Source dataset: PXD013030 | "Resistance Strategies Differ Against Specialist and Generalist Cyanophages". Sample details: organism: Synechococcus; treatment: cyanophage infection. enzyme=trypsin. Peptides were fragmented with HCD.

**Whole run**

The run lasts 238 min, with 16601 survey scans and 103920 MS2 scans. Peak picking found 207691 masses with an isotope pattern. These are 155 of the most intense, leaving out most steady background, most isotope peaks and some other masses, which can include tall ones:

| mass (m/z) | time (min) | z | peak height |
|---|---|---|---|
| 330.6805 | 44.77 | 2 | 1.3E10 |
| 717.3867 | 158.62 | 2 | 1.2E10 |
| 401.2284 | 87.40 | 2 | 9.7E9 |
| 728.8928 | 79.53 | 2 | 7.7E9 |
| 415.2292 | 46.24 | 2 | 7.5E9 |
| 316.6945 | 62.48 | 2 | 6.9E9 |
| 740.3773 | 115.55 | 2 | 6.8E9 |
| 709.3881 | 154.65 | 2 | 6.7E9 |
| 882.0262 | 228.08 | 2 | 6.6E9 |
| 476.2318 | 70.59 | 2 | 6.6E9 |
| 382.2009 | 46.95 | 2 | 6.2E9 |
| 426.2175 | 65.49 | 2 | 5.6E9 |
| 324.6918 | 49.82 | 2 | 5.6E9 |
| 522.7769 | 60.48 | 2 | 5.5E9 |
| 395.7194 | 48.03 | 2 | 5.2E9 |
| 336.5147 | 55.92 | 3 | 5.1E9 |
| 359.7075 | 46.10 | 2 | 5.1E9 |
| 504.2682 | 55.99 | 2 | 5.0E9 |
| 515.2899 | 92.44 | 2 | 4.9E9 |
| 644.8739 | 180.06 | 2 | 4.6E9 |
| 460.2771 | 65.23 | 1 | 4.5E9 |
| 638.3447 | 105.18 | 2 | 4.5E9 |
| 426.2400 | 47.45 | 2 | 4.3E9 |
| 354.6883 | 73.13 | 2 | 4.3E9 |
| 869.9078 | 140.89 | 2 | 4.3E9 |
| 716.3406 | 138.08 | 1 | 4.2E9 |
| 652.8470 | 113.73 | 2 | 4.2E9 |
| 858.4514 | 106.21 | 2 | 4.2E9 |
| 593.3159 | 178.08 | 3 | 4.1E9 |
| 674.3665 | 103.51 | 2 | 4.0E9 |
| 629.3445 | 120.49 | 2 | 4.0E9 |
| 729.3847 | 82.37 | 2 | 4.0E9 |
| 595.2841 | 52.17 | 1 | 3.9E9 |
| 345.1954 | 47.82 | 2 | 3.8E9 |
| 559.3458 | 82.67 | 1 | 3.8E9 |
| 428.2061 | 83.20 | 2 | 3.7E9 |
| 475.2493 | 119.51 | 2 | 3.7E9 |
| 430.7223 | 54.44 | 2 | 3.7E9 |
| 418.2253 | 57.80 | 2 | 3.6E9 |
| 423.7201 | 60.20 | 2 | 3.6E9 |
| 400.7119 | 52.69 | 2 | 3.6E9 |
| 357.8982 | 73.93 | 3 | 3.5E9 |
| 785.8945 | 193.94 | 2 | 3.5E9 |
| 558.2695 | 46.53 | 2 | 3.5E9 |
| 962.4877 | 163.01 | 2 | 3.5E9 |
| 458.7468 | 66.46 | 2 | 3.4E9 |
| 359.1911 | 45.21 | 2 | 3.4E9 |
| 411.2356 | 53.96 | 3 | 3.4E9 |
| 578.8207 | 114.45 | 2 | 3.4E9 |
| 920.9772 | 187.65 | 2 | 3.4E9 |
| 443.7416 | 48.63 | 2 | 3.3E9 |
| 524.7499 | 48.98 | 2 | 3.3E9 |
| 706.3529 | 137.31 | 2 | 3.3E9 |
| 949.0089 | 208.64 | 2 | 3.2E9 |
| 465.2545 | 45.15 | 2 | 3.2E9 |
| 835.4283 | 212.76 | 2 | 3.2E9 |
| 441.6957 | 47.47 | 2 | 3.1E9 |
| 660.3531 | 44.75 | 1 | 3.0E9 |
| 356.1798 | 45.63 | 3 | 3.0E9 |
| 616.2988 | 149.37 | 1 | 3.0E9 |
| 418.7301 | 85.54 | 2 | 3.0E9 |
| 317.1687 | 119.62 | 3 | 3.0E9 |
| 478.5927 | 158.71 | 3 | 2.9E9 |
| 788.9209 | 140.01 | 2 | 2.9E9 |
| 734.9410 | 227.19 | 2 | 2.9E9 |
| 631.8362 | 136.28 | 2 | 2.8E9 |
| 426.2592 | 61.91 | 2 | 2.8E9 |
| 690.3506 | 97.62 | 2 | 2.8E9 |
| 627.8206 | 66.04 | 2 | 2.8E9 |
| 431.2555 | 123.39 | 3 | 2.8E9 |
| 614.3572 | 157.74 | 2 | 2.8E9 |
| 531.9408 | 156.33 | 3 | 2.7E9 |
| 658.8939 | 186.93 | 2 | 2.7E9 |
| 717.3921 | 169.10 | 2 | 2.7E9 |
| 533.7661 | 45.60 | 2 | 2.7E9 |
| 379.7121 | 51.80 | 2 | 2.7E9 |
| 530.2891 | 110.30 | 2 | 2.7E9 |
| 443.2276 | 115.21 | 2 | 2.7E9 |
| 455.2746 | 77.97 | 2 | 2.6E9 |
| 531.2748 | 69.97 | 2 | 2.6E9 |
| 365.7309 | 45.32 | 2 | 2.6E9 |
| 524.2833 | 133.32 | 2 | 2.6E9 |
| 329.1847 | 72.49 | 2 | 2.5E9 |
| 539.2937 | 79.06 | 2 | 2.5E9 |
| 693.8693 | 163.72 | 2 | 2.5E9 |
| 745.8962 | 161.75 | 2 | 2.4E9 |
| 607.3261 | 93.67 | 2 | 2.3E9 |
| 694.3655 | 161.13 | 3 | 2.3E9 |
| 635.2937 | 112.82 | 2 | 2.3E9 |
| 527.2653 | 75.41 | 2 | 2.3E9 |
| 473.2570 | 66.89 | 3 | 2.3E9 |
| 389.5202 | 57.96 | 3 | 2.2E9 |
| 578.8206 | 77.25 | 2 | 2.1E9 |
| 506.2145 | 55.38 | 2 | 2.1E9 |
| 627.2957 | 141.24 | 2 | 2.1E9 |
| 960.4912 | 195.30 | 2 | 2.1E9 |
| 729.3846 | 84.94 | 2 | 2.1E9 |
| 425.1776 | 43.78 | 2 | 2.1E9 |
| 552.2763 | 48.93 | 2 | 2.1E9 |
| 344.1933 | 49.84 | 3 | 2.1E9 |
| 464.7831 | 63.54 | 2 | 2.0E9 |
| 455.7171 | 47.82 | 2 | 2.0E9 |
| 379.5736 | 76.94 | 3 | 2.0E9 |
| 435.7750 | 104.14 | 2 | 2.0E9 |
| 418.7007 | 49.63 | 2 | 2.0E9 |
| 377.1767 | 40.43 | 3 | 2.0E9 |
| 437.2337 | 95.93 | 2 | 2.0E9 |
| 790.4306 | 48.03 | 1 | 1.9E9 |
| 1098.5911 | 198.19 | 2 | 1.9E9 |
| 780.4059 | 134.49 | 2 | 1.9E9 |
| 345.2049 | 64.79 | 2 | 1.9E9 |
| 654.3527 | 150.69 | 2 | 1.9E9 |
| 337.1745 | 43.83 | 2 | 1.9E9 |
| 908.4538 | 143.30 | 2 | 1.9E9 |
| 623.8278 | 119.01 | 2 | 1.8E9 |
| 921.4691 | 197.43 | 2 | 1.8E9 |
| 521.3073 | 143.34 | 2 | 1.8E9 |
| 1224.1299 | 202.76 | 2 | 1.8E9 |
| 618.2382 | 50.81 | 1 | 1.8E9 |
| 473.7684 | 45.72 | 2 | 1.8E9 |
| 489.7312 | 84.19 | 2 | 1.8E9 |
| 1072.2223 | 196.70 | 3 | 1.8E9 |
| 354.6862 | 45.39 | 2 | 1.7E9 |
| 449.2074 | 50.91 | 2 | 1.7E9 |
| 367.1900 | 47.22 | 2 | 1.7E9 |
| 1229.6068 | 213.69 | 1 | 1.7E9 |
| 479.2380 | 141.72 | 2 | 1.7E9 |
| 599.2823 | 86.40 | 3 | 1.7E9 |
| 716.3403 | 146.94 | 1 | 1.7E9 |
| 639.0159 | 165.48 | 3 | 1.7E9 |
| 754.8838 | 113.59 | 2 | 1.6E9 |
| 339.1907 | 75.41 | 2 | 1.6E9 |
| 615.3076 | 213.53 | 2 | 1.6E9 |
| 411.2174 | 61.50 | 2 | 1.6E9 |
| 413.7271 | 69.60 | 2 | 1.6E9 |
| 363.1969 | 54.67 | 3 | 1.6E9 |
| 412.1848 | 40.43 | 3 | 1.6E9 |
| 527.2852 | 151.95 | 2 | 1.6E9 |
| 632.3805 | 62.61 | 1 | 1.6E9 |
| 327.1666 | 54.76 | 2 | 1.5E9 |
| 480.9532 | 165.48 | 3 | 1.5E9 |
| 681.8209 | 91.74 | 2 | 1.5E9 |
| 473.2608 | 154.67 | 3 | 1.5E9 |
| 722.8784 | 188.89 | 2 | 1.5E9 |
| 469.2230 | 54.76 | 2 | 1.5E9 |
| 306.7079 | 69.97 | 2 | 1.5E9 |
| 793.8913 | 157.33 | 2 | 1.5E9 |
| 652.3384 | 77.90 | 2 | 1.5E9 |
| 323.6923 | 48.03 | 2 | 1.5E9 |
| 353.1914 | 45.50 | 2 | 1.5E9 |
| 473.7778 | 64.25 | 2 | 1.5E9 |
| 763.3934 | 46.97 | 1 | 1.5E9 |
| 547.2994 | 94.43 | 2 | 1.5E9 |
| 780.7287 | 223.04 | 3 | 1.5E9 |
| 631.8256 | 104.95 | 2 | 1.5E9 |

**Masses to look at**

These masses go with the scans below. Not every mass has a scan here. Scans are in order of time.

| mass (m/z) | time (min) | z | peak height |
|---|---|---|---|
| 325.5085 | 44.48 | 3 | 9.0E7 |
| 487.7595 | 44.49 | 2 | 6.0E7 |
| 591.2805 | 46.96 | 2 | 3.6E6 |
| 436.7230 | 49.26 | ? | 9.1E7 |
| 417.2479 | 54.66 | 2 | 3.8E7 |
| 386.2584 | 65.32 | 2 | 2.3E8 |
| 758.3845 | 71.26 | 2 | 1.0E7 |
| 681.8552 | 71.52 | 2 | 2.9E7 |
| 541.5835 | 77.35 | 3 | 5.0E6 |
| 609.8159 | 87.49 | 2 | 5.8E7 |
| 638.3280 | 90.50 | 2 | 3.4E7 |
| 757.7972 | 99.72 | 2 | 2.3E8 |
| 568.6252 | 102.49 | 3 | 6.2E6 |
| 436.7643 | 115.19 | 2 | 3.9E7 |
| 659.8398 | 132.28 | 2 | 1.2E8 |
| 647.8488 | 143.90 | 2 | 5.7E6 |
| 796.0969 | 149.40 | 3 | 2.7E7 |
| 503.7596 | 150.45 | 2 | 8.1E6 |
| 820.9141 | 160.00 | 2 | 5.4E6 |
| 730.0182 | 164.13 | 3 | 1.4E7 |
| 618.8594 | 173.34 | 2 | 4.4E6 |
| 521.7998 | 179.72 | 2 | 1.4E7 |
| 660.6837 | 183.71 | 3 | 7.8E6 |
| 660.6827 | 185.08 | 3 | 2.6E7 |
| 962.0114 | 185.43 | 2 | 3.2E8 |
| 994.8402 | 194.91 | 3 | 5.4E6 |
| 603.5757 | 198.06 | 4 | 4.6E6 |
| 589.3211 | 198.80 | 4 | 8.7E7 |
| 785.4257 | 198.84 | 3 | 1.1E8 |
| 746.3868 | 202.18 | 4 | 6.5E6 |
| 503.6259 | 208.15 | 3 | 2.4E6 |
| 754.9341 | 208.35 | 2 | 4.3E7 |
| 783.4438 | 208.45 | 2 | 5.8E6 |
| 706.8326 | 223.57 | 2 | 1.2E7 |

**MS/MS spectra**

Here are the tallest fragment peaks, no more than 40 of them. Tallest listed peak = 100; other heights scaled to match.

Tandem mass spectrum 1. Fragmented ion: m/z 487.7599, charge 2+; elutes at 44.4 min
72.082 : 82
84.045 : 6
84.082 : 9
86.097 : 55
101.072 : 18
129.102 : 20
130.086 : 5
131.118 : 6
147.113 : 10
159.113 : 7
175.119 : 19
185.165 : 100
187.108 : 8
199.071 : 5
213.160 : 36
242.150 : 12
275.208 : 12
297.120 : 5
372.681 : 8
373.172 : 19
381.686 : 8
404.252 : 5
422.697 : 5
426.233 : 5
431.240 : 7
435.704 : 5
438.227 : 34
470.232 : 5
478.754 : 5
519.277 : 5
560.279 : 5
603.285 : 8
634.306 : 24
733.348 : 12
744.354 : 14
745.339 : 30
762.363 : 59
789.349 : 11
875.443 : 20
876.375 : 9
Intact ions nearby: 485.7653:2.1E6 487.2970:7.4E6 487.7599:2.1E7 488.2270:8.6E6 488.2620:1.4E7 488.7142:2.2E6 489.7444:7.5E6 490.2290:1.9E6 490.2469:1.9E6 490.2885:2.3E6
Ions assigned: a2 at 185.165, immonium V at 72.082, y6 at 762.363, immonium L/I at 86.097, b2 at 213.160, y7^2+ at 438.227, y6-17 at 745.339, y5 at 634.306, y1-18 at 129.102, y7 at 875.443, y6-17^2+ at 373.172, immonium Q at 101.072, y6-18 at 744.354, int LQ at 242.150, y2 at 275.208, y1 at 147.113, immonium K-17 at 84.082, y6-18^2+ at 372.681, y6^2+ at 381.686, immonium E-18 at 84.045, y4 at 519.277, prec-18^2+ at 478.754, y3 at 404.252, y1-17 at 130.086
Call: VLQDDEKK (0.99)

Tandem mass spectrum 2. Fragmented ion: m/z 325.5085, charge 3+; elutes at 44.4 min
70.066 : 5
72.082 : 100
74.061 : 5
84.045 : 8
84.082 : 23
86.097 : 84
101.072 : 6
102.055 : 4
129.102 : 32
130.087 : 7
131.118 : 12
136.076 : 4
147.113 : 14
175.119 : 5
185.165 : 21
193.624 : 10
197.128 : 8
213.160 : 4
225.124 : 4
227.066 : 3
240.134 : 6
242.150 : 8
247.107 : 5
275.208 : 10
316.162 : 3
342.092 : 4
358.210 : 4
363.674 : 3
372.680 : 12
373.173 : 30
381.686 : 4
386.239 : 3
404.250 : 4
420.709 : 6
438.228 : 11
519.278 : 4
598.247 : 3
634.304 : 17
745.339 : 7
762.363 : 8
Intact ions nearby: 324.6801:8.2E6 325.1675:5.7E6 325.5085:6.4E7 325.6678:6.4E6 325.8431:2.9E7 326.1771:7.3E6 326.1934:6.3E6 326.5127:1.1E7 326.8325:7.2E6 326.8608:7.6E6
The same neutral mass as scan 1, in a different charge state and at about the same time. The peaks in common include scan 1's y1, y2, y3, y4, y5, y6, y6^2+ and y7^2+.
Ions assigned: immonium V at 72.082, immonium L/I at 86.097, y1-18 at 129.102, y6-17^2+ at 373.173, immonium K-17 at 84.082, a2 at 185.165, y5 at 634.304, y1 at 147.113, y6-18^2+ at 372.680, y7^2+ at 438.228, y3-18^2+ at 193.624, y2 at 275.208, immonium E-18 at 84.045, int LQ at 242.150, y6 at 762.363, y1-17 at 130.087, y6-17 at 745.339, immonium Q at 101.072, y1^2+ at 74.061, y6^2+ at 381.686, y3 at 404.250, immonium E at 102.055, y4 at 519.278, b2 at 213.160, y3-18 at 386.239
Call: VLQDDEKK (0.90)

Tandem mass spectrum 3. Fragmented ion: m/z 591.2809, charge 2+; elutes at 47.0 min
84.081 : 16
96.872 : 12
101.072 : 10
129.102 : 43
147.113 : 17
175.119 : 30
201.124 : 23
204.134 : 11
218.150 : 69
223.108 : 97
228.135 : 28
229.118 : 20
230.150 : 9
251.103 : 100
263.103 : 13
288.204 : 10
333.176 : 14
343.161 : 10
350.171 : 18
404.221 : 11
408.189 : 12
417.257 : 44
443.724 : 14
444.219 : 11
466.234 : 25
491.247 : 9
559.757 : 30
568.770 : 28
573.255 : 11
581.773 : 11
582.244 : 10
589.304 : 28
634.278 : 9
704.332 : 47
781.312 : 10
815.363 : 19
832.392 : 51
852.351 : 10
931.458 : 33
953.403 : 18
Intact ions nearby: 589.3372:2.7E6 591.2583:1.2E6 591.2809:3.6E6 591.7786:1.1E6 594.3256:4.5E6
Ions assigned: y6 at 704.332, y1-18 at 129.102, b2 at 201.124, y1 at 147.113, immonium K-17 at 84.081, y3 at 333.176, prec-18^2+ at 581.773, y5-18 at 573.255
Call: TVEM(+15.99)IEEADK as its M+1 isotope (0.40)

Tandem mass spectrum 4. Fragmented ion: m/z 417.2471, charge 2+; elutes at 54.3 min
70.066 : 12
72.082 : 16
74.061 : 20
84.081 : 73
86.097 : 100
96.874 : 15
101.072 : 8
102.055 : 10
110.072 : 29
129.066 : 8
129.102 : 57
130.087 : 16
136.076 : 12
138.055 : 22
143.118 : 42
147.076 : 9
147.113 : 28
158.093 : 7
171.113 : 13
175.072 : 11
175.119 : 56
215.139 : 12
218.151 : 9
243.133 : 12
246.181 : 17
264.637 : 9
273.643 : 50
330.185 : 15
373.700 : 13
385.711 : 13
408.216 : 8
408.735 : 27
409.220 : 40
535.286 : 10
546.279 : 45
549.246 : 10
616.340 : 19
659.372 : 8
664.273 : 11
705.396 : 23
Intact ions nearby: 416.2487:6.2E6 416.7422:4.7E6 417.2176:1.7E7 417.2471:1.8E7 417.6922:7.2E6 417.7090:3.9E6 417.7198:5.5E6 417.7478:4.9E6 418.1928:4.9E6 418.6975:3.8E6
Ions assigned: immonium L/I at 86.097, immonium K-17 at 84.081, y1-18 at 129.102, y1 at 147.113, prec-17^2+ at 408.735, y7 at 705.396, b6 at 616.340, y1-17 at 130.087, immonium Y at 136.076, immonium P at 70.066, y5 at 535.286, y2 at 218.151
Call: KGLGPYAK (0.98)

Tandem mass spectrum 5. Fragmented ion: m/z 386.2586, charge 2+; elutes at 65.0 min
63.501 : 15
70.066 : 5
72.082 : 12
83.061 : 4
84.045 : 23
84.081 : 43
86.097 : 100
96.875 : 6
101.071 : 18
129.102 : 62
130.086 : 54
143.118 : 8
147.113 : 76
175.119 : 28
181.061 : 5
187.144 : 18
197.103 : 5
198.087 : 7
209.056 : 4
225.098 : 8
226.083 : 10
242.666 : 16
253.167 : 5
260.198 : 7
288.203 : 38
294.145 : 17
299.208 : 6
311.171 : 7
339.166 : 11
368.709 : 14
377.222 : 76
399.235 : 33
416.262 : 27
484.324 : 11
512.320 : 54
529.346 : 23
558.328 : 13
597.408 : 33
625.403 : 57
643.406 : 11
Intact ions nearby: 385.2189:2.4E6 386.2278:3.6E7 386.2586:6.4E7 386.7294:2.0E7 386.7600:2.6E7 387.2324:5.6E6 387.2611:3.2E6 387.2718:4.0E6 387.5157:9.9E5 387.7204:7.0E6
Ions assigned: -
Call: unassigned

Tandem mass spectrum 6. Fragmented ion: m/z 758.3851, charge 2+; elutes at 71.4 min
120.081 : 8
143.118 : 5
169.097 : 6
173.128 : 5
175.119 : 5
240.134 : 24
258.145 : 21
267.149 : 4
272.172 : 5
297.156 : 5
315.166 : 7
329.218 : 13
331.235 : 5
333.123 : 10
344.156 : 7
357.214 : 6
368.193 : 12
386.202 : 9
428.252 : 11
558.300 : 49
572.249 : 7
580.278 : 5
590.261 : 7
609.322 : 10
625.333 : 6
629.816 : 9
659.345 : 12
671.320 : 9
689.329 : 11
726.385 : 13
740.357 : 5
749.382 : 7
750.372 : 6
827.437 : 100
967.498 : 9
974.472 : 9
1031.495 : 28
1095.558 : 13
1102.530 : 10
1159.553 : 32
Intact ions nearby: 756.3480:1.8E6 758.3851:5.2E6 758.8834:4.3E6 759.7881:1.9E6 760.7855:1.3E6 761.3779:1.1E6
Ions assigned: y9 at 827.437, y6 at 558.300, y13 at 1159.553, y11 at 1031.495, b3-18 at 240.134, b3 at 258.145, a4 at 329.218, prec-64^2+ at 726.385, y13-64 at 1095.558, y7 at 659.345, b8 at 689.329, int GAGM(+15.99) at 333.123, y12 at 1102.530, y14^2+ at 629.816, y10 at 974.472, b8-18 at 671.320, y11-64 at 967.498, prec-18^2+ at 749.382, int SAVG at 315.166, b4 at 357.214, b2-18 at 169.097, b8-64 at 625.333, y1 at 175.119, y13^2+ at 580.278
Call: VSAVGAGM(+15.99)PATPGTAGR (0.99)

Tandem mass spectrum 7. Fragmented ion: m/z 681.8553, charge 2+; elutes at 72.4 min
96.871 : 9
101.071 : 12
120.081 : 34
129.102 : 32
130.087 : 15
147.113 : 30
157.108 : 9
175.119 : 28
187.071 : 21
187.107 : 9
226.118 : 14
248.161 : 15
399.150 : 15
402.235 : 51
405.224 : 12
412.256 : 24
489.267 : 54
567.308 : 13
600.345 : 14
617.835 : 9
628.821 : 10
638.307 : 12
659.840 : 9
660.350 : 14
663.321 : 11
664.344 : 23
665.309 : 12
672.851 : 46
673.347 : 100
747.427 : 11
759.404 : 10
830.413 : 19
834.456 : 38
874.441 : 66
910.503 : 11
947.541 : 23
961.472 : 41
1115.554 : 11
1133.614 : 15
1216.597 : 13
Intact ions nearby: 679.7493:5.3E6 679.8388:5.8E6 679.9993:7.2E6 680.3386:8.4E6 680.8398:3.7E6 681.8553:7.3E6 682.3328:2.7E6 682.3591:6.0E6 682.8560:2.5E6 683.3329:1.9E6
Ions assigned: prec-17^2+ at 673.347, b8 at 874.441, y5 at 489.267, y4 at 402.235, prec-18^2+ at 672.851, b9 at 961.472, immonium F at 120.081, y1-18 at 129.102, y1 at 147.113, y2 at 248.161, y1-17 at 130.087, b6 at 660.350, b12 at 1216.597, b3 at 405.224, b11 at 1115.554
Call: RTFPGTVDSPGTK (0.99)

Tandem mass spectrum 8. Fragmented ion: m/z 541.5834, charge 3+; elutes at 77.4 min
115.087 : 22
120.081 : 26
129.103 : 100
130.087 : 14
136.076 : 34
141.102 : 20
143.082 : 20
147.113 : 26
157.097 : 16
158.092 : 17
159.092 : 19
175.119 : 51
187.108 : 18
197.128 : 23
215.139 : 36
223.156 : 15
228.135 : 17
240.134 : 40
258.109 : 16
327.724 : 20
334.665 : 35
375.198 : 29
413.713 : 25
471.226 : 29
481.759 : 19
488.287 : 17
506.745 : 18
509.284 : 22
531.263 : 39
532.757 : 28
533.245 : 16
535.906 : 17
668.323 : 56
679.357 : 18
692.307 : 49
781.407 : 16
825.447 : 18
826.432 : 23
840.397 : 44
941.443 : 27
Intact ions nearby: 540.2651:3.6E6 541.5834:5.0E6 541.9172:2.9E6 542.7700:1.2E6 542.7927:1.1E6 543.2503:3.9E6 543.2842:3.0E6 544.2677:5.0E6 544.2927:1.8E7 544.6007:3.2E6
Ions assigned: y5 at 668.323, y1 at 175.119, y11^2+ at 692.307, b2 at 240.134, y4 at 531.263, y5^2+ at 334.665, immonium W at 159.092, y1-17 at 158.092, prec-17^3+ at 535.906, y6 at 781.407
Call: (-17.03)-QKGDDEWIHNNQR (0.90)

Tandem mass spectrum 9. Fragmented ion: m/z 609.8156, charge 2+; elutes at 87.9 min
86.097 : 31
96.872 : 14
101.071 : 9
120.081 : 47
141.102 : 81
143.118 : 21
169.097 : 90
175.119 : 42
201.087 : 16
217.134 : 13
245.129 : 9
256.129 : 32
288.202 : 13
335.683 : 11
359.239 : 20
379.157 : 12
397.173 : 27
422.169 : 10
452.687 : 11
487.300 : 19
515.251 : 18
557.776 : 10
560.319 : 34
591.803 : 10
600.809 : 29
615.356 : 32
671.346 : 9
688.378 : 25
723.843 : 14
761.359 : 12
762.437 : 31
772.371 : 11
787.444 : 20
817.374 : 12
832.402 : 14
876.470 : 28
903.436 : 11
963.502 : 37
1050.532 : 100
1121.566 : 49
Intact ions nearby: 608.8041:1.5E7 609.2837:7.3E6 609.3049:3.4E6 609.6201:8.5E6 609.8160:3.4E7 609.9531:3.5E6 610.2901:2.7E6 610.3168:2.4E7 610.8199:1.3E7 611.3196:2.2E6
Ions assigned: y9 at 1050.532, b2 at 169.097, a2 at 141.102, y10 at 1121.566, immonium F at 120.081, y1 at 175.119, y8 at 963.502, y5 at 615.356, b3 at 256.129, immonium L/I at 86.097, prec-18^2+ at 600.809, y7 at 876.470, y3 at 359.239, y4 at 487.300, y2 at 288.202, immonium Q at 101.071
Call: PASSNFQQAIR (0.99)

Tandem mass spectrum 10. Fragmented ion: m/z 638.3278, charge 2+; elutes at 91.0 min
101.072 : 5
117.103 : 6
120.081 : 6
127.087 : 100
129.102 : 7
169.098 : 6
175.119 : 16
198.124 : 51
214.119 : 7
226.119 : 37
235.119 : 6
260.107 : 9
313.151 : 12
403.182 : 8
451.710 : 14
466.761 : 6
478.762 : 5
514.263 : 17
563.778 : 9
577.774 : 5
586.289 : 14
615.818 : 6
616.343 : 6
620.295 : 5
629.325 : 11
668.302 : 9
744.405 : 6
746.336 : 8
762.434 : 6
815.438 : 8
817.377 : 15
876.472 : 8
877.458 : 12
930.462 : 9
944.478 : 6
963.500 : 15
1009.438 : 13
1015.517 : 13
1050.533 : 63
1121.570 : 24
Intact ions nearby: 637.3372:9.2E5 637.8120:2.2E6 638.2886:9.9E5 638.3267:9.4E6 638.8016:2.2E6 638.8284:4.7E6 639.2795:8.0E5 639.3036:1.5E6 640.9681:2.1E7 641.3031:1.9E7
Against scan 9, this peptide measures about 57.02 Da heavier. The peaks in common include that scan's y1, y7, y8, y9 and y10. Moved by the same mass: that scan's b2 to 226.119, b3 to 313.151.
Ions assigned: a1 at 127.087, y9 at 1050.533, a2 at 198.124, b2 at 226.119, y10 at 1121.570, y1 at 175.119, y8 at 963.500, b3 at 313.151, prec-18^2+ at 629.325, y7 at 876.472, immonium F at 120.081, immonium Q at 101.072
Call: (+57.02)-PASSNFQQAIR (0.80)

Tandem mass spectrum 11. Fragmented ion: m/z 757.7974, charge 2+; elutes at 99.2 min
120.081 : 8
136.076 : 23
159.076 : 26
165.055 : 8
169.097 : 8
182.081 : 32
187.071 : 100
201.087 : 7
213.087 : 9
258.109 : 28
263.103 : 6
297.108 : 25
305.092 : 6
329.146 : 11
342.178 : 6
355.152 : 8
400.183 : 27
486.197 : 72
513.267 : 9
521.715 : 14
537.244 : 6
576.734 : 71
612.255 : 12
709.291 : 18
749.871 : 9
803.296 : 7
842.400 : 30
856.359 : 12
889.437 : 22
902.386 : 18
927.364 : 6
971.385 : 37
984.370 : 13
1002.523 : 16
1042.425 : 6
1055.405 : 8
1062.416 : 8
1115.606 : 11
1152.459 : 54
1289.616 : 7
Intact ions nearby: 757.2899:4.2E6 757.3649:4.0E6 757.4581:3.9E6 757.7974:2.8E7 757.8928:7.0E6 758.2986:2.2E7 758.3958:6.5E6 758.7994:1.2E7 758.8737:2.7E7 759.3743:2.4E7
Ions assigned: y8 at 902.386, immonium F at 120.081, y9 at 1062.416, b3 at 305.092
Call: SC(+57.02)GFC(+57.02)PDDEVDGR as its M+1 isotope (0.50)

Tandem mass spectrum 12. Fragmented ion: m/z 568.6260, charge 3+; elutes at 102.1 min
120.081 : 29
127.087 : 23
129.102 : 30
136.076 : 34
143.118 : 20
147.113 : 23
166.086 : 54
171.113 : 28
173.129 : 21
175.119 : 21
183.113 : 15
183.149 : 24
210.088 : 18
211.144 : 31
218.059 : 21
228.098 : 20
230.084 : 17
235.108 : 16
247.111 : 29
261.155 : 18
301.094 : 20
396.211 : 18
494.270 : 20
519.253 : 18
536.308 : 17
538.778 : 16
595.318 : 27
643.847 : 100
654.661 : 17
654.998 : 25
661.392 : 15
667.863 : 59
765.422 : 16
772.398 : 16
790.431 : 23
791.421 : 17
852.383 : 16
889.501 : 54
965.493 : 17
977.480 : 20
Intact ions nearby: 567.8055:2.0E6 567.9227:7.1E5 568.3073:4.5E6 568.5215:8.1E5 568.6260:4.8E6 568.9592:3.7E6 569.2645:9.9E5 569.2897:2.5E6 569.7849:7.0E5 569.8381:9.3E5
Ions assigned: -
Call: unassigned

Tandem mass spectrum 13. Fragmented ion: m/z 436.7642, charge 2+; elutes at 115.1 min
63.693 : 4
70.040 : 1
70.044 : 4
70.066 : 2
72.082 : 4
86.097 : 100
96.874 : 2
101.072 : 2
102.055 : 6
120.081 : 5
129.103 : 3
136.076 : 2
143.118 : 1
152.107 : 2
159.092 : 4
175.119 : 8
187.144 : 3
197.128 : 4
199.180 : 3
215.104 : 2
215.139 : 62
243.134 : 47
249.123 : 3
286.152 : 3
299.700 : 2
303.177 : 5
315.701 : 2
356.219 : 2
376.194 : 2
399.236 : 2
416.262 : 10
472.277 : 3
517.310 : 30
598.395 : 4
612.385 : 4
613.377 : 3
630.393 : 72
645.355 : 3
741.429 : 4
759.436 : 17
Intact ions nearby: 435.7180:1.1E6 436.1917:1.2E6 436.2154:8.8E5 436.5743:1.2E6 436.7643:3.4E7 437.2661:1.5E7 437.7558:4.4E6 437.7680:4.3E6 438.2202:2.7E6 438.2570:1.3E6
Ions assigned: immonium L/I at 86.097, y5 at 630.393, a2 at 215.139, b2 at 243.134, y4 at 517.310, y6 at 759.436, y3 at 416.262, y1 at 175.119, immonium E at 102.055, y2 at 303.177, y6-18 at 741.429, y5-18 at 612.385, y2-17 at 286.152, y3-17 at 399.236, y5^2+ at 315.701, b3 at 356.219, immonium Q at 101.072
Call: LELTLQR (0.99)

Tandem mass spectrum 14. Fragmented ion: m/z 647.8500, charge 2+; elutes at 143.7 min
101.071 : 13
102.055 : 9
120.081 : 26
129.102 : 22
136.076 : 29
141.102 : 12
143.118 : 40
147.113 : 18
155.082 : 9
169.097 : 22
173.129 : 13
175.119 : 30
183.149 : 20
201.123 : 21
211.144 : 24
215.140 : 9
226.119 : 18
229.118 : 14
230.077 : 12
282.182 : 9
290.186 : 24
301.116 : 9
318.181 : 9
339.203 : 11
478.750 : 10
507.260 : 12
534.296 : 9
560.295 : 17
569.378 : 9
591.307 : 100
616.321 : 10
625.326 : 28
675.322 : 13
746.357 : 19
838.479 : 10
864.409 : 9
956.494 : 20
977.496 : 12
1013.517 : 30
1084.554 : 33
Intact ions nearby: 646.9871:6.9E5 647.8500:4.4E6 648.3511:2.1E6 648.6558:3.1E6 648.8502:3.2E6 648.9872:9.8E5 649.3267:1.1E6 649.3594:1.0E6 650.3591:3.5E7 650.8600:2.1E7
Ions assigned: y11^2+ at 591.307, y10 at 1084.554, y9 at 1013.517, y1 at 175.119, b2 at 211.144, int PA at 169.097, a2 at 183.149, y8 at 956.494, y6 at 746.357, int PAG at 226.119, y4 at 560.295, immonium Q at 101.071, y5 at 675.322, int PA-28 at 141.102, y9^2+ at 507.260, b4 at 339.203, y8^2+ at 478.750, int GP at 155.082, b3 at 282.182
Call: IPAGPIADAWQR (0.99)

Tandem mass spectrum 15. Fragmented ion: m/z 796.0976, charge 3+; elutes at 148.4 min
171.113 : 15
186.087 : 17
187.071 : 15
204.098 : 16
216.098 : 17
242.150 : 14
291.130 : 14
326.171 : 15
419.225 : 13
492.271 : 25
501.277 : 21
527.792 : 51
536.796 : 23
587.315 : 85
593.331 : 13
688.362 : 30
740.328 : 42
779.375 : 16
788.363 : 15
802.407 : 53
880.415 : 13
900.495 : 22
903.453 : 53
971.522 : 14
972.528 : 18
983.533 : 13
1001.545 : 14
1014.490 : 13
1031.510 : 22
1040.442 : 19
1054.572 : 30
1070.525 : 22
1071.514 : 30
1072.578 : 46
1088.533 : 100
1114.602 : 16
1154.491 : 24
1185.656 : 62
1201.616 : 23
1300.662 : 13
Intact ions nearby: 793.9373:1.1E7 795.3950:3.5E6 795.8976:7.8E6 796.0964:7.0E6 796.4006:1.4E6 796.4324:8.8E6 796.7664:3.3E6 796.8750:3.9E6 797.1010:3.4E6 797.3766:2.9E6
Ions assigned: y12 at 1088.533, y7 at 587.315, b12 at 1185.656, y10 at 903.453, y9 at 802.407, b11-18^2+ at 527.792, b11 at 1072.578, b11-18 at 1054.572, y12-17 at 1071.514, y8 at 688.362, b10-18^2+ at 492.271, b11^2+ at 536.796, y13 at 1201.616, y11 at 1031.510, b9 at 900.495, y12-18 at 1070.525, b10^2+ at 501.277, int GQ at 186.087, int TN at 216.098, b2 at 171.113, b3 at 242.150, b10 at 1001.545, y5 at 419.225, b10-18 at 983.533, y11-17 at 1014.490, b12^2+ at 593.331
Call: AVAIMK(+57.02)SAATALIGQTNTPASGGAK (0.55) / AVAIM(+57.02)KSAATALIGQTNTPASGGAK (0.15)

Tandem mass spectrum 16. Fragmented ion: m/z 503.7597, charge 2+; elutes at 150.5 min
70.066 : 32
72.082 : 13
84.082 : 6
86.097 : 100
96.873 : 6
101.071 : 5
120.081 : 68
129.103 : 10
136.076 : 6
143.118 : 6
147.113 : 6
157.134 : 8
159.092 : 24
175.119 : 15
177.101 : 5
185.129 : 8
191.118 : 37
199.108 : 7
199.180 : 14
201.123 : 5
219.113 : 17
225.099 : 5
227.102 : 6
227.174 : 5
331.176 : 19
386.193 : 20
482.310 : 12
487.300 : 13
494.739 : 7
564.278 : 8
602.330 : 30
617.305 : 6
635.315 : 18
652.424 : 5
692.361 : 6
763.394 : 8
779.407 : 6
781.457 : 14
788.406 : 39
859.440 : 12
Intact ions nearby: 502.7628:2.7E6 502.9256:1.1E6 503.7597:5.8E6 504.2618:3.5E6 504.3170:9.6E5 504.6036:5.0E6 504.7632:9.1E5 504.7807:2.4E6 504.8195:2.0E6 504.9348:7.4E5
Ions assigned: immonium F at 120.081, y6 at 788.406, a2 at 191.118, y5 at 602.330, immonium W at 159.092, y6-17^2+ at 386.193, b2 at 219.113, y1 at 175.119, immonium V at 72.082, y4 at 487.300, y7 at 859.440
Call: FAWDNVVR (0.99)

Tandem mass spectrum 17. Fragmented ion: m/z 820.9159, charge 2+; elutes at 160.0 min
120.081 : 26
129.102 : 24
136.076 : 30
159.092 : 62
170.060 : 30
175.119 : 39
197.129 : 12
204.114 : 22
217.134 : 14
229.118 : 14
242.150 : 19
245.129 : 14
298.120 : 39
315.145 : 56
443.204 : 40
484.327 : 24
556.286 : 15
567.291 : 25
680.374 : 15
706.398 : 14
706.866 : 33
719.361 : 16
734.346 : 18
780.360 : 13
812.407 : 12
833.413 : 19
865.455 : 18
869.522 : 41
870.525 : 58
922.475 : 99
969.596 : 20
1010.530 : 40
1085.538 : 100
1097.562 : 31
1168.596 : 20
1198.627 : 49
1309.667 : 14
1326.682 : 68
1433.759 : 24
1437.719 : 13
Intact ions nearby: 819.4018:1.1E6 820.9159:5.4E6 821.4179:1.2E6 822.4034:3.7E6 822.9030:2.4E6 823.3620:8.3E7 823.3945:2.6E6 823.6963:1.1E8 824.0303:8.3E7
Ions assigned: y10 at 1085.538, y9 at 922.475, y12 at 1326.682, immonium W at 159.092, b2 at 315.145, y11 at 1198.627, b3 at 443.204, y1 at 175.119, b2-17 at 298.120, immonium Y at 136.076, immonium F at 120.081, y5 at 567.291, int QL at 242.150, y8 at 865.455, y6 at 680.374, b4 at 556.286, y13-17 at 1437.719, prec-17^2+ at 812.407
Call: WQQLYGGQITSGFR (0.99)

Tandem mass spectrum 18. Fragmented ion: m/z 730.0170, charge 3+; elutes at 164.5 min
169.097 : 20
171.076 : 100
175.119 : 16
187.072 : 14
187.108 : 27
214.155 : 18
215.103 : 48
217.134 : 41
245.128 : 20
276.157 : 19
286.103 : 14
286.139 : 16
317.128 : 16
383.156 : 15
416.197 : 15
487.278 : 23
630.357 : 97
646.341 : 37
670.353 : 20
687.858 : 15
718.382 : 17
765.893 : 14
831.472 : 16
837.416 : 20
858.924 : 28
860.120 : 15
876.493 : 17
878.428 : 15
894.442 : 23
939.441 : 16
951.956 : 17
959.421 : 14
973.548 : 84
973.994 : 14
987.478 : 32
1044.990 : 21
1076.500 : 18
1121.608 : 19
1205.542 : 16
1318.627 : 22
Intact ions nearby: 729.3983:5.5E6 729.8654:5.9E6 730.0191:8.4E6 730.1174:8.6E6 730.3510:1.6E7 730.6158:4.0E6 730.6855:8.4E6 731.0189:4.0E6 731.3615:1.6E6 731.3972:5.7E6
Ions assigned: b2 at 215.103, y18^2+ at 987.478, y15^2+ at 858.924, a2 at 187.108, y16^2+ at 894.442, y11 at 1318.627, y19^2+ at 1044.990, y2 at 276.157, y9 at 1076.500, y17^2+ at 951.956, b3 at 286.139, y10 at 1205.542, y8 at 939.441, b4-18 at 383.156, y13^2+ at 765.893
Call: VDADAGELVLEHYGNTIDEK (0.99)

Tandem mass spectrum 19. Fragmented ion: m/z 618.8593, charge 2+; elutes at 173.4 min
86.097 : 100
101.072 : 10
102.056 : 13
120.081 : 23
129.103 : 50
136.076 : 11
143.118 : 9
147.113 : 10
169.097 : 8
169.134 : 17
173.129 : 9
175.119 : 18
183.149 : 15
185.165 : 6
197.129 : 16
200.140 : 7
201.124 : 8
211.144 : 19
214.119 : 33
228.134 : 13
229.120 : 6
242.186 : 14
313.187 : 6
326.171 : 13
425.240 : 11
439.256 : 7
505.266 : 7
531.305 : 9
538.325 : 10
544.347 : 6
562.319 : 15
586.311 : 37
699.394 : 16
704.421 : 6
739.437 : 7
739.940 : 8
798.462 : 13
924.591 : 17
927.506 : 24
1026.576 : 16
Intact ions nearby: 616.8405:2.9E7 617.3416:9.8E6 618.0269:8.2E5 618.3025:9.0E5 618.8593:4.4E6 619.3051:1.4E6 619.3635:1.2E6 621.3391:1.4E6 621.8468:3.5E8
Ions assigned: immonium L/I at 86.097, y5 at 586.311, y8 at 927.506, b2 at 211.144, y1 at 175.119, int PV-28 at 169.134, y6 at 699.394, y9 at 1026.576, int PV at 197.129, y10^2+ at 562.319, a2 at 183.149, int PVE at 326.171, y7 at 798.462, immonium E at 102.056, int PVEV at 425.240, b5 at 538.325, int VE-28 at 201.124, b4 at 439.256, int VE at 229.120
Call: LPVEVLPGAWR (0.99)

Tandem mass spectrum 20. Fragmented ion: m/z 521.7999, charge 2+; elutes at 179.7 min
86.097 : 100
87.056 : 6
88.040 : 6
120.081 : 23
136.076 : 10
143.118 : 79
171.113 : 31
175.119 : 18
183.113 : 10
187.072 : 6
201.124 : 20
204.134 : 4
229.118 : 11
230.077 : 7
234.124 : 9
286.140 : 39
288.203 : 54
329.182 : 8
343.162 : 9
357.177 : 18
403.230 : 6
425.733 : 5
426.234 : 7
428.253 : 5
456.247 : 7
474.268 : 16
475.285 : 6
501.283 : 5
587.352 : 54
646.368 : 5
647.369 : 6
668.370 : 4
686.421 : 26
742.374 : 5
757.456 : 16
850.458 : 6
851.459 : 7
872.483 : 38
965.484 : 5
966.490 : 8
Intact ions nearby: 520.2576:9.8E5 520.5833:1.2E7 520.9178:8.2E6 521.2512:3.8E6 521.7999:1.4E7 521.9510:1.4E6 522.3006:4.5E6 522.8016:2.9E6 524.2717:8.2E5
Ions assigned: immonium L/I at 86.097, a2 at 143.118, y5 at 587.352, y2 at 288.203, int E(+57.02)V at 286.140, y7 at 872.483, b2 at 171.113, y6 at 686.421, int DL-28 at 201.124, b3 at 357.177, y1 at 175.119, int DL at 229.118, a3 at 329.182, b4 at 456.247, immonium D at 88.040, a4 at 428.253
Call: GLE(+57.02)VDLALR (0.90)

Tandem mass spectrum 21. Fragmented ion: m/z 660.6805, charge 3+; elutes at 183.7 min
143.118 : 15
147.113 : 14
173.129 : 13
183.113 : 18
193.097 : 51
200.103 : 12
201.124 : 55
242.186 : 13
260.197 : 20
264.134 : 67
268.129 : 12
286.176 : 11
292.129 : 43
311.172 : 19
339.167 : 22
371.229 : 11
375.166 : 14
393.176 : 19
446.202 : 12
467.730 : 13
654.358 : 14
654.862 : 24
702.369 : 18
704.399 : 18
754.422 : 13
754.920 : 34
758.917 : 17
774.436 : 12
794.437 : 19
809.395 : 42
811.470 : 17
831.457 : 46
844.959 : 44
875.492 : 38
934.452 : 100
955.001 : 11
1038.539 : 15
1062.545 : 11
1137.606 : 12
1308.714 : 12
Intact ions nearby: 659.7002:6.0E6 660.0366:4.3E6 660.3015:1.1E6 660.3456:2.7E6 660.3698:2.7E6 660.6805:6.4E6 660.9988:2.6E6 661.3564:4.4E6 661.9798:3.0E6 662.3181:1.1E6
Ions assigned: y8 at 934.452, a2 at 264.134, y15^2+ at 844.959, b2 at 292.129, y2 at 260.197, y14^2+ at 794.437, b3 at 393.176, y12^2+ at 702.369, y13^2+ at 758.917, b3-18 at 375.166, y1 at 147.113, y8^2+ at 467.730, y2-18 at 242.186, b4-18 at 446.202, int TAL at 286.176, y9 at 1062.545, y3-18 at 371.229
Call: (+57.02)-AYTALLDLKPGDEFEIK (0.40)

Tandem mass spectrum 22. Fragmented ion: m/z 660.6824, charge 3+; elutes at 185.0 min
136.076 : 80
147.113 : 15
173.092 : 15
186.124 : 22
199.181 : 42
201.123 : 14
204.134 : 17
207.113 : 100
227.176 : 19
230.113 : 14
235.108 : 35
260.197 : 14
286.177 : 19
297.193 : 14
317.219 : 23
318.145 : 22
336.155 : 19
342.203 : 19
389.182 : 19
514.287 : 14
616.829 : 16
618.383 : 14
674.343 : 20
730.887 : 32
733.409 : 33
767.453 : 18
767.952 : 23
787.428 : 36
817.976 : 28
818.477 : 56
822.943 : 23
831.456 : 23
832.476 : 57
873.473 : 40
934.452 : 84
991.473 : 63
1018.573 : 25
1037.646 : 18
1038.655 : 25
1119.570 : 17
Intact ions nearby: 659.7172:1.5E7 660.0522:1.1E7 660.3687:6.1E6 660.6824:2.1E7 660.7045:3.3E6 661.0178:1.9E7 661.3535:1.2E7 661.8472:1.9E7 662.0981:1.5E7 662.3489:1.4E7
Ions assigned: a2 at 207.113, y8 at 934.452, immonium Y at 136.076, int LL-28 at 199.181, y15^2+ at 873.473, y13^2+ at 787.428, b2 at 235.108, y12^2+ at 730.887, y14^2+ at 822.943, b3-18 at 318.145, y11^2+ at 674.343, b3 at 336.155, int LLD at 342.203, b4-18 at 389.182, int TAL at 286.177, int LL at 227.176, y9 at 1119.570, y10^2+ at 616.829, y1 at 147.113, int TA at 173.092, y2 at 260.197
Call: AYTALLDLK(+57.02)PGDEFEIK (0.30) / AYTALLDLKPGDEFEIK(+57.02) (0.25) / AYTALLDLKPGD(+57.02)EFEIK (0.05) / AYTALLDLKPGDE(+57.02)FEIK (0.05)

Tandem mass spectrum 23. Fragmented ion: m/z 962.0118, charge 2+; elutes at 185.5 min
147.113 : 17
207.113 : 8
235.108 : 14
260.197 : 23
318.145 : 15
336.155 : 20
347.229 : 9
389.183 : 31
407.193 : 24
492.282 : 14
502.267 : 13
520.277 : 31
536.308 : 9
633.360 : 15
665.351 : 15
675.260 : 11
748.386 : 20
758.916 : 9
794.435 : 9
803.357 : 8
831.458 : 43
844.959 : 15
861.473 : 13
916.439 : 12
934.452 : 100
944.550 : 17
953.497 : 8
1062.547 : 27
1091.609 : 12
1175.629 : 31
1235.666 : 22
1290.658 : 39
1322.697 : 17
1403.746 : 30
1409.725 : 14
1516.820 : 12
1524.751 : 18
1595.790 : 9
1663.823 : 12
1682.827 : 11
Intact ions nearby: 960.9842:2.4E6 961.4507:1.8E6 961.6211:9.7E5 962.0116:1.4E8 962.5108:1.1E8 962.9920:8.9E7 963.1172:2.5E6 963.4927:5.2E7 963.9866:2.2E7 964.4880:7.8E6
Ions assigned: y8 at 934.452, y11 at 1290.658, b4-18 at 389.183, b5 at 520.277, y10 at 1175.629, y12 at 1403.746, y9 at 1062.547, b4 at 407.193, y2 at 260.197, b3 at 336.155, b7 at 748.386, y1 at 147.113, y15^2+ at 844.959, b6 at 633.360, y5 at 665.351, b3-18 at 318.145, a5 at 492.282, b2 at 235.108, b8 at 861.473, b5-18 at 502.267, y8-18 at 916.439, b15 at 1663.823, y13 at 1516.820, int PGDEFE at 675.260, y14^2+ at 794.435, y4 at 536.308, y13^2+ at 758.916, a2 at 207.113, prec-17^2+ at 953.497
Call: AYTALLDLKPGDEFEIK (0.99)
Looks chimeric with: AAVSADSSGSFIGGGELASLK (2+), giving y3 at 347.229, y9 at 831.458, y11 at 1091.609, y13 at 1235.666, y14 at 1322.697, y15 at 1409.725, y16 at 1524.751, y17 at 1595.790, y18 at 1682.827

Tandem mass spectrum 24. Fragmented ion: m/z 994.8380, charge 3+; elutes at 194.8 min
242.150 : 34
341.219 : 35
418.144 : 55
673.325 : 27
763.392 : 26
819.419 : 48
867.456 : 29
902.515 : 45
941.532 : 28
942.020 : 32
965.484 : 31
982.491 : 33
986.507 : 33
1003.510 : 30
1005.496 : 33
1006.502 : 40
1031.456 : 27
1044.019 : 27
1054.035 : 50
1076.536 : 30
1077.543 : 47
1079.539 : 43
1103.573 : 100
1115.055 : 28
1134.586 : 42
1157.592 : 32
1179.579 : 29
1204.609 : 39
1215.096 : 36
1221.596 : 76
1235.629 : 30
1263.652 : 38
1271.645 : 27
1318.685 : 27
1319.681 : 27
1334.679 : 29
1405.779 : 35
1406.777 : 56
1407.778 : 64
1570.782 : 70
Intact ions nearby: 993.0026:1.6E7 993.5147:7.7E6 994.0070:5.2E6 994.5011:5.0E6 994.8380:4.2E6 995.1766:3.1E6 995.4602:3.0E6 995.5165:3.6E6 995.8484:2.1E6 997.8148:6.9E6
Ions assigned: y21^2+ at 1079.539, y24^2+ at 1215.096, b2 at 242.150, y23^2+ at 1179.579, y22^2+ at 1115.055, y25^2+ at 1271.645, y20^2+ at 1044.019
Call: LQAQLAEAASAGSQLAAM(+15.99)EVSSHALVQER (0.90)

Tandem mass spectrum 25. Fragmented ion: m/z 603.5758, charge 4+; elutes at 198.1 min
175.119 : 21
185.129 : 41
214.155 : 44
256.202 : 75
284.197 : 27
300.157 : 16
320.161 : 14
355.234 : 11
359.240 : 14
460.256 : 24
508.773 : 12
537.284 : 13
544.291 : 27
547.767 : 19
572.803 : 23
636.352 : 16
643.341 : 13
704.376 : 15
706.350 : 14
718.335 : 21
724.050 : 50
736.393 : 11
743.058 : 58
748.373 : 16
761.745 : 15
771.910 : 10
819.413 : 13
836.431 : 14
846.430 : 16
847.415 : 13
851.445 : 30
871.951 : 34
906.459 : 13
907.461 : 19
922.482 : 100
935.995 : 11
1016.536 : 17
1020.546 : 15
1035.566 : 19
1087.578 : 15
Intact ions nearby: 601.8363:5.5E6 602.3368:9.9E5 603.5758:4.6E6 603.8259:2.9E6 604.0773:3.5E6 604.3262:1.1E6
Ions assigned: y21^3+ at 743.058, b2 at 185.129, y17^2+ at 871.951, y10^2+ at 544.291, y1 at 175.119, y6 at 718.335, y9 at 1016.536, y12^2+ at 636.352, b3 at 300.157, y7 at 846.430, y10 at 1087.578, y16^2+ at 836.431, y3 at 359.240, y18^3+ at 643.341, y9^2+ at 508.773, int IAGL at 355.234, y14^2+ at 736.393, y15^2+ at 771.910
Call: ALDAIK(+57.02)AEAAEAIAGLKEDDAIR (0.50) / ALD(+57.02)AIKAEAAEAIAGLKEDDAIR (0.10)

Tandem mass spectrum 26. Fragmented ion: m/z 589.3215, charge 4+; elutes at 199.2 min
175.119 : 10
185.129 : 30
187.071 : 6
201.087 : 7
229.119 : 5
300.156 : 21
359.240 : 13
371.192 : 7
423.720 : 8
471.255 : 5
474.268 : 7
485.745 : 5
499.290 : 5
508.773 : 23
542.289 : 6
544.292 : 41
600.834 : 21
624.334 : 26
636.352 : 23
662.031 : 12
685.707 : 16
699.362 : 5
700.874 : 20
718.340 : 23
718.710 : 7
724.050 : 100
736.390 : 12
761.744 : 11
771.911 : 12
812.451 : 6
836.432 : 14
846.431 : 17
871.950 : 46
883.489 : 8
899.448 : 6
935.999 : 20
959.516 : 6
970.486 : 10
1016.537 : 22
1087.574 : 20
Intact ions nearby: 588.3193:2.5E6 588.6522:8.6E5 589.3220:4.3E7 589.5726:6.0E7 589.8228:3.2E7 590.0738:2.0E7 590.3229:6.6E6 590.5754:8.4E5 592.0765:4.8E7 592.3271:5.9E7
Ions assigned: y21^3+ at 724.050, y17^2+ at 871.950, y10^2+ at 544.292, b2 at 185.129, y18^3+ at 624.334, y9^2+ at 508.773, y6 at 718.340, y12^2+ at 636.352, y9 at 1016.537, y11^2+ at 600.834, b3 at 300.156, y18^2+ at 935.999, y10 at 1087.574, y13^2+ at 700.874, y7 at 846.431, y20^3+ at 685.707, y16^2+ at 836.432, y3 at 359.240, y15^2+ at 771.911, y14^2+ at 736.390, y19^3+ at 662.031, y22^3+ at 761.744, y1 at 175.119, b9 at 883.489, y7^2+ at 423.720, y4 at 474.268, b4 at 371.192, int AE at 201.087, int DA at 187.071, b11^2+ at 542.289, b8 at 812.451, y8 at 959.516, int LD at 229.119, y8-18^2+ at 471.255
Call: ALDAIKAEAAEAIAGLKEDDAIR (0.99)

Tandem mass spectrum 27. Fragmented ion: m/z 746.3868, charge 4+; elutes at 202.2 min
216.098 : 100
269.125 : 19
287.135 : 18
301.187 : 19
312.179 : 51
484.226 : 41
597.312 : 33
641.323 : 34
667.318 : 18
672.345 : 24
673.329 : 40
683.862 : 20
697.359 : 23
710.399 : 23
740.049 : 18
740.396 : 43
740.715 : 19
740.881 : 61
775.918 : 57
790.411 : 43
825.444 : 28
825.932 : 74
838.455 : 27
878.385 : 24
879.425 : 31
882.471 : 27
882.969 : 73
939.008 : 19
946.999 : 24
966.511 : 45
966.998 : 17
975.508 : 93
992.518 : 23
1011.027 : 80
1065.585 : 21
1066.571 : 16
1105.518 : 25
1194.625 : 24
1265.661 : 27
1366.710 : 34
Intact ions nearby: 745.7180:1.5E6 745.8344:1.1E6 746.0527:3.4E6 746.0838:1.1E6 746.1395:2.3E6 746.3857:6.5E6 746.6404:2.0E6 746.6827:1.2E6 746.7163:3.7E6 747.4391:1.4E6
Ions assigned: y9-17 at 975.508, y16^2+ at 825.932, y17^2+ isotope at 882.969, y14^2+ at 740.881, y15^2+ at 790.411, y6 at 641.323, y8 at 879.425, y17^2+ at 882.471, b10 at 1105.518, b8 at 878.385, y9 at 992.518, y13^2+ at 697.359, y18^2+ at 939.008, y3 at 301.187
Call: LEQDYGTAVQLLAVSSNSLITHPQDGPK as its M+1 isotope (0.90)

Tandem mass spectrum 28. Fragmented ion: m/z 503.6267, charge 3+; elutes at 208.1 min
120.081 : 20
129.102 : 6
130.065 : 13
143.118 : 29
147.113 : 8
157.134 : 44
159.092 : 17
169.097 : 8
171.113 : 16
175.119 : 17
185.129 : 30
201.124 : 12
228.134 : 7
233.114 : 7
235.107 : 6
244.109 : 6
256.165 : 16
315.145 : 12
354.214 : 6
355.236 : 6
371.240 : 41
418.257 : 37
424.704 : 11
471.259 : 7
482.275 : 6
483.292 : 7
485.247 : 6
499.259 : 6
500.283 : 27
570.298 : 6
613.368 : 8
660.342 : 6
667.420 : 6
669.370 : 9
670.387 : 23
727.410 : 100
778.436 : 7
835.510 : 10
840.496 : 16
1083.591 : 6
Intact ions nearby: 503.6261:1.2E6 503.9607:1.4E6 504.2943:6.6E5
Ions assigned: y7 at 727.410, a2 at 157.134, y3 at 371.240, b2 at 185.129, int AV-28 at 143.118, y4 at 500.283, y6 at 670.387, immonium W at 159.092, y1 at 175.119, b3 at 256.165, y8 at 840.496, int AV at 171.113, int AGW at 315.145, b7 at 669.370, y5 at 613.368, b6 at 483.292, int VAG at 228.134, int GW at 244.109, y3-17 at 354.214, y4-18 at 482.275, y10 at 1083.591, b4 at 355.236
Call: ALAVAGWLGGLEPVR (0.99)

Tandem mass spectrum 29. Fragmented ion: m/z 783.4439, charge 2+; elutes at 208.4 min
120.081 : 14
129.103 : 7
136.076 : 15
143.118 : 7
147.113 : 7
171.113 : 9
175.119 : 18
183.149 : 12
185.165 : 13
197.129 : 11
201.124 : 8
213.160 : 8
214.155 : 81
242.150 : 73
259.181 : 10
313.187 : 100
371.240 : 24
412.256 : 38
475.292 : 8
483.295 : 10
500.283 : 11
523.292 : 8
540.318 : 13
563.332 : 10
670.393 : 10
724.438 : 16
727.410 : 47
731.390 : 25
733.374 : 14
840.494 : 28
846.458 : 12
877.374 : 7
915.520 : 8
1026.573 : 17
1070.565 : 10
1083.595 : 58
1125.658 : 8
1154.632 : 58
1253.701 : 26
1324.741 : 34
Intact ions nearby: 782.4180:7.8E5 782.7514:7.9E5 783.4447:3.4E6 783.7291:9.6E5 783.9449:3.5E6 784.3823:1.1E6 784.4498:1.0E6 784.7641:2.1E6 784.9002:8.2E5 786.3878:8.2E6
Against scan 28, this peptide measures about 57.01 Da heavier. Shared peaks include that scan's y1, y3, y4, y6, y7, y8 and y10. Moved by the same mass: scan 28's b2 to 242.150, b3 to 313.187, b4 to 412.256, b6 to 540.318.
Ions assigned: b3 at 313.187, a2 at 214.155, b2 at 242.150, y10 at 1083.595, y11 at 1154.632, y7 at 727.410, b4 at 412.256, y13 at 1324.741, y8 at 840.494, y12 at 1253.701, y3 at 371.240, y1 at 175.119, y9 at 1026.573, b6 at 540.318, int PV at 197.129, y4 at 500.283, b5 at 483.295, y6 at 670.393, int AV at 171.113, int AV-28 at 143.118
Call: (+57.02)-ALAVAGWLGGLEPVR (0.70)

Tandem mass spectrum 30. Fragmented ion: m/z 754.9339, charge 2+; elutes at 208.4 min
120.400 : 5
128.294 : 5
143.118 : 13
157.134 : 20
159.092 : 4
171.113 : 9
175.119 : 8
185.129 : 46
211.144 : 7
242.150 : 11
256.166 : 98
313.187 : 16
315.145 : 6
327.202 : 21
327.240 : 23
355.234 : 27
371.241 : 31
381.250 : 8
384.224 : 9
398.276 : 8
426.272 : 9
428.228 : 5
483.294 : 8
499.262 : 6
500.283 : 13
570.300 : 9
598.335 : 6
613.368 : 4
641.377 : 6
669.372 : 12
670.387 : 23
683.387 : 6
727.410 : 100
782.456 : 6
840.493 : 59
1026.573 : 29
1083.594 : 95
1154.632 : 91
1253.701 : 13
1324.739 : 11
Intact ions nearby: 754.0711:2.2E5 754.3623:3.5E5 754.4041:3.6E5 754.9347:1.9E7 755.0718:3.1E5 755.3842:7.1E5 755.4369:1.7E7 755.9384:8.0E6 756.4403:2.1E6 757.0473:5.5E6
Same neutral mass as scan 28, at another charge and at about the same time. The peaks in common include scan 28's y1, y3, y4, y5, y6, y7, y8 and y10.
Ions assigned: y7 at 727.410, b3 at 256.166, y10 at 1083.594, y11 at 1154.632, y8 at 840.493, b2 at 185.129, y3 at 371.241, y9 at 1026.573, b4 at 355.234, y6 at 670.387, a4 at 327.240, a2 at 157.134, int AV-28 at 143.118, y4 at 500.283, y12 at 1253.701, b7 at 669.372, y13 at 1324.739, int AVA at 242.150, b5 at 426.272, int AV at 171.113, y1 at 175.119, a5 at 398.276, b6 at 483.294, b8 at 782.456, a7 at 641.377, int AGW at 315.145, int AGWL at 428.228, y5 at 613.368, immonium W at 159.092
Call: ALAVAGWLGGLEPVR (0.99)

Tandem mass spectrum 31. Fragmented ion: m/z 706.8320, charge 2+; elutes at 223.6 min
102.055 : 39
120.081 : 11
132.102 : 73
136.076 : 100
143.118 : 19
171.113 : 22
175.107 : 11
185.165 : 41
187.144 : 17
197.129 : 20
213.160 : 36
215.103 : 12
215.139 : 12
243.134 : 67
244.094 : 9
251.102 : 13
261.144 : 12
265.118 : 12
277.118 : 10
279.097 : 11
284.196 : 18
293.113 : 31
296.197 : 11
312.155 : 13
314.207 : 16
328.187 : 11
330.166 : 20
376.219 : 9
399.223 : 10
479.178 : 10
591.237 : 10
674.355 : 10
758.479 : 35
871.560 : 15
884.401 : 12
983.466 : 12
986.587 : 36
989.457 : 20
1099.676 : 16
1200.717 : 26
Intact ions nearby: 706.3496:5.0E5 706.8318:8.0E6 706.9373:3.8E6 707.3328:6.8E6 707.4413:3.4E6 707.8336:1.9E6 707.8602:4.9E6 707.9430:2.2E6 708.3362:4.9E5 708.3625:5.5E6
Ions assigned: immonium Y at 136.076, y1 at 132.102, y2-18 at 243.134, immonium E at 102.055, int YE at 293.113, b2 at 171.113, b9 at 989.457, a2 at 143.118, b3 at 284.196, int DY-28 at 251.102, y2 at 261.144, int YE-28 at 265.118, int DY at 279.097, immonium F at 120.081, b4 at 399.223, b6 at 674.355, int EADY at 479.178, int FE at 277.118, int DQ at 244.094
Call: GLIDQFEADYEL (0.99)

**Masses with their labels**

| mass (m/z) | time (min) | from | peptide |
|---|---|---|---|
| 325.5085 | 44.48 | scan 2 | VLQDDEKK |
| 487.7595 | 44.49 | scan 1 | VLQDDEKK |
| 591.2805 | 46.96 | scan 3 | TVEM(+15.99)IEEADK as its M+1 isotope (only a guess) |
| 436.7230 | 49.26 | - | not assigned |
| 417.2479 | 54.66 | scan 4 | KGLGPYAK |
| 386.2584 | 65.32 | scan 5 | not assigned |
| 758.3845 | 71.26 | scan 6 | VSAVGAGM(+15.99)PATPGTAGR |
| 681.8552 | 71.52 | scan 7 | RTFPGTVDSPGTK |
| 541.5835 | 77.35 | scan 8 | (-17.03)-QKGDDEWIHNNQR |
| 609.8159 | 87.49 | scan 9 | PASSNFQQAIR |
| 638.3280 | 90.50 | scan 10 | (+57.02)-PASSNFQQAIR (uncertain) |
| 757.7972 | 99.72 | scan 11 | SC(+57.02)GFC(+57.02)PDDEVDGR as its M+1 isotope (uncertain) |
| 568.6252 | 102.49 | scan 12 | not assigned |
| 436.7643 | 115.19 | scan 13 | LELTLQR |
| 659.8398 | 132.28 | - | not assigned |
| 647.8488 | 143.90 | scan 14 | IPAGPIADAWQR |
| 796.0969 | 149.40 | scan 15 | AVAIMK(+57.02)SAATALIGQTNTPASGGAK (uncertain) |
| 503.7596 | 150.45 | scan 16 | FAWDNVVR |
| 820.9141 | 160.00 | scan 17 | WQQLYGGQITSGFR |
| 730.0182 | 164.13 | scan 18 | VDADAGELVLEHYGNTIDEK |
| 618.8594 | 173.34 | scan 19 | LPVEVLPGAWR |
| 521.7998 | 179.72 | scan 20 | GLE(+57.02)VDLALR |
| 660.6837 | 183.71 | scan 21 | (+57.02)-AYTALLDLKPGDEFEIK (only a guess) |
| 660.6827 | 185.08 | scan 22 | AYTALLDLK(+57.02)PGDEFEIK (only a guess) |
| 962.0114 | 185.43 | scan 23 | AYTALLDLKPGDEFEIK |
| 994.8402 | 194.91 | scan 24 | LQAQLAEAASAGSQLAAM(+15.99)EVSSHALVQER |
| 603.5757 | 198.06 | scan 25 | ALDAIK(+57.02)AEAAEAIAGLKEDDAIR (only a guess) |
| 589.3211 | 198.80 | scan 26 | ALDAIKAEAAEAIAGLKEDDAIR |
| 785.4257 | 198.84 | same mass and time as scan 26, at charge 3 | ALDAIKAEAAEAIAGLKEDDAIR |
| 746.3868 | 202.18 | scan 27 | LEQDYGTAVQLLAVSSNSLITHPQDGPK as its M+1 isotope |
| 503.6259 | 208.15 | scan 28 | ALAVAGWLGGLEPVR |
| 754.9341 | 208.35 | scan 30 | ALAVAGWLGGLEPVR |
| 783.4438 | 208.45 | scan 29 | (+57.02)-ALAVAGWLGGLEPVR (uncertain) |
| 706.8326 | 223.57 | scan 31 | GLIDQFEADYEL |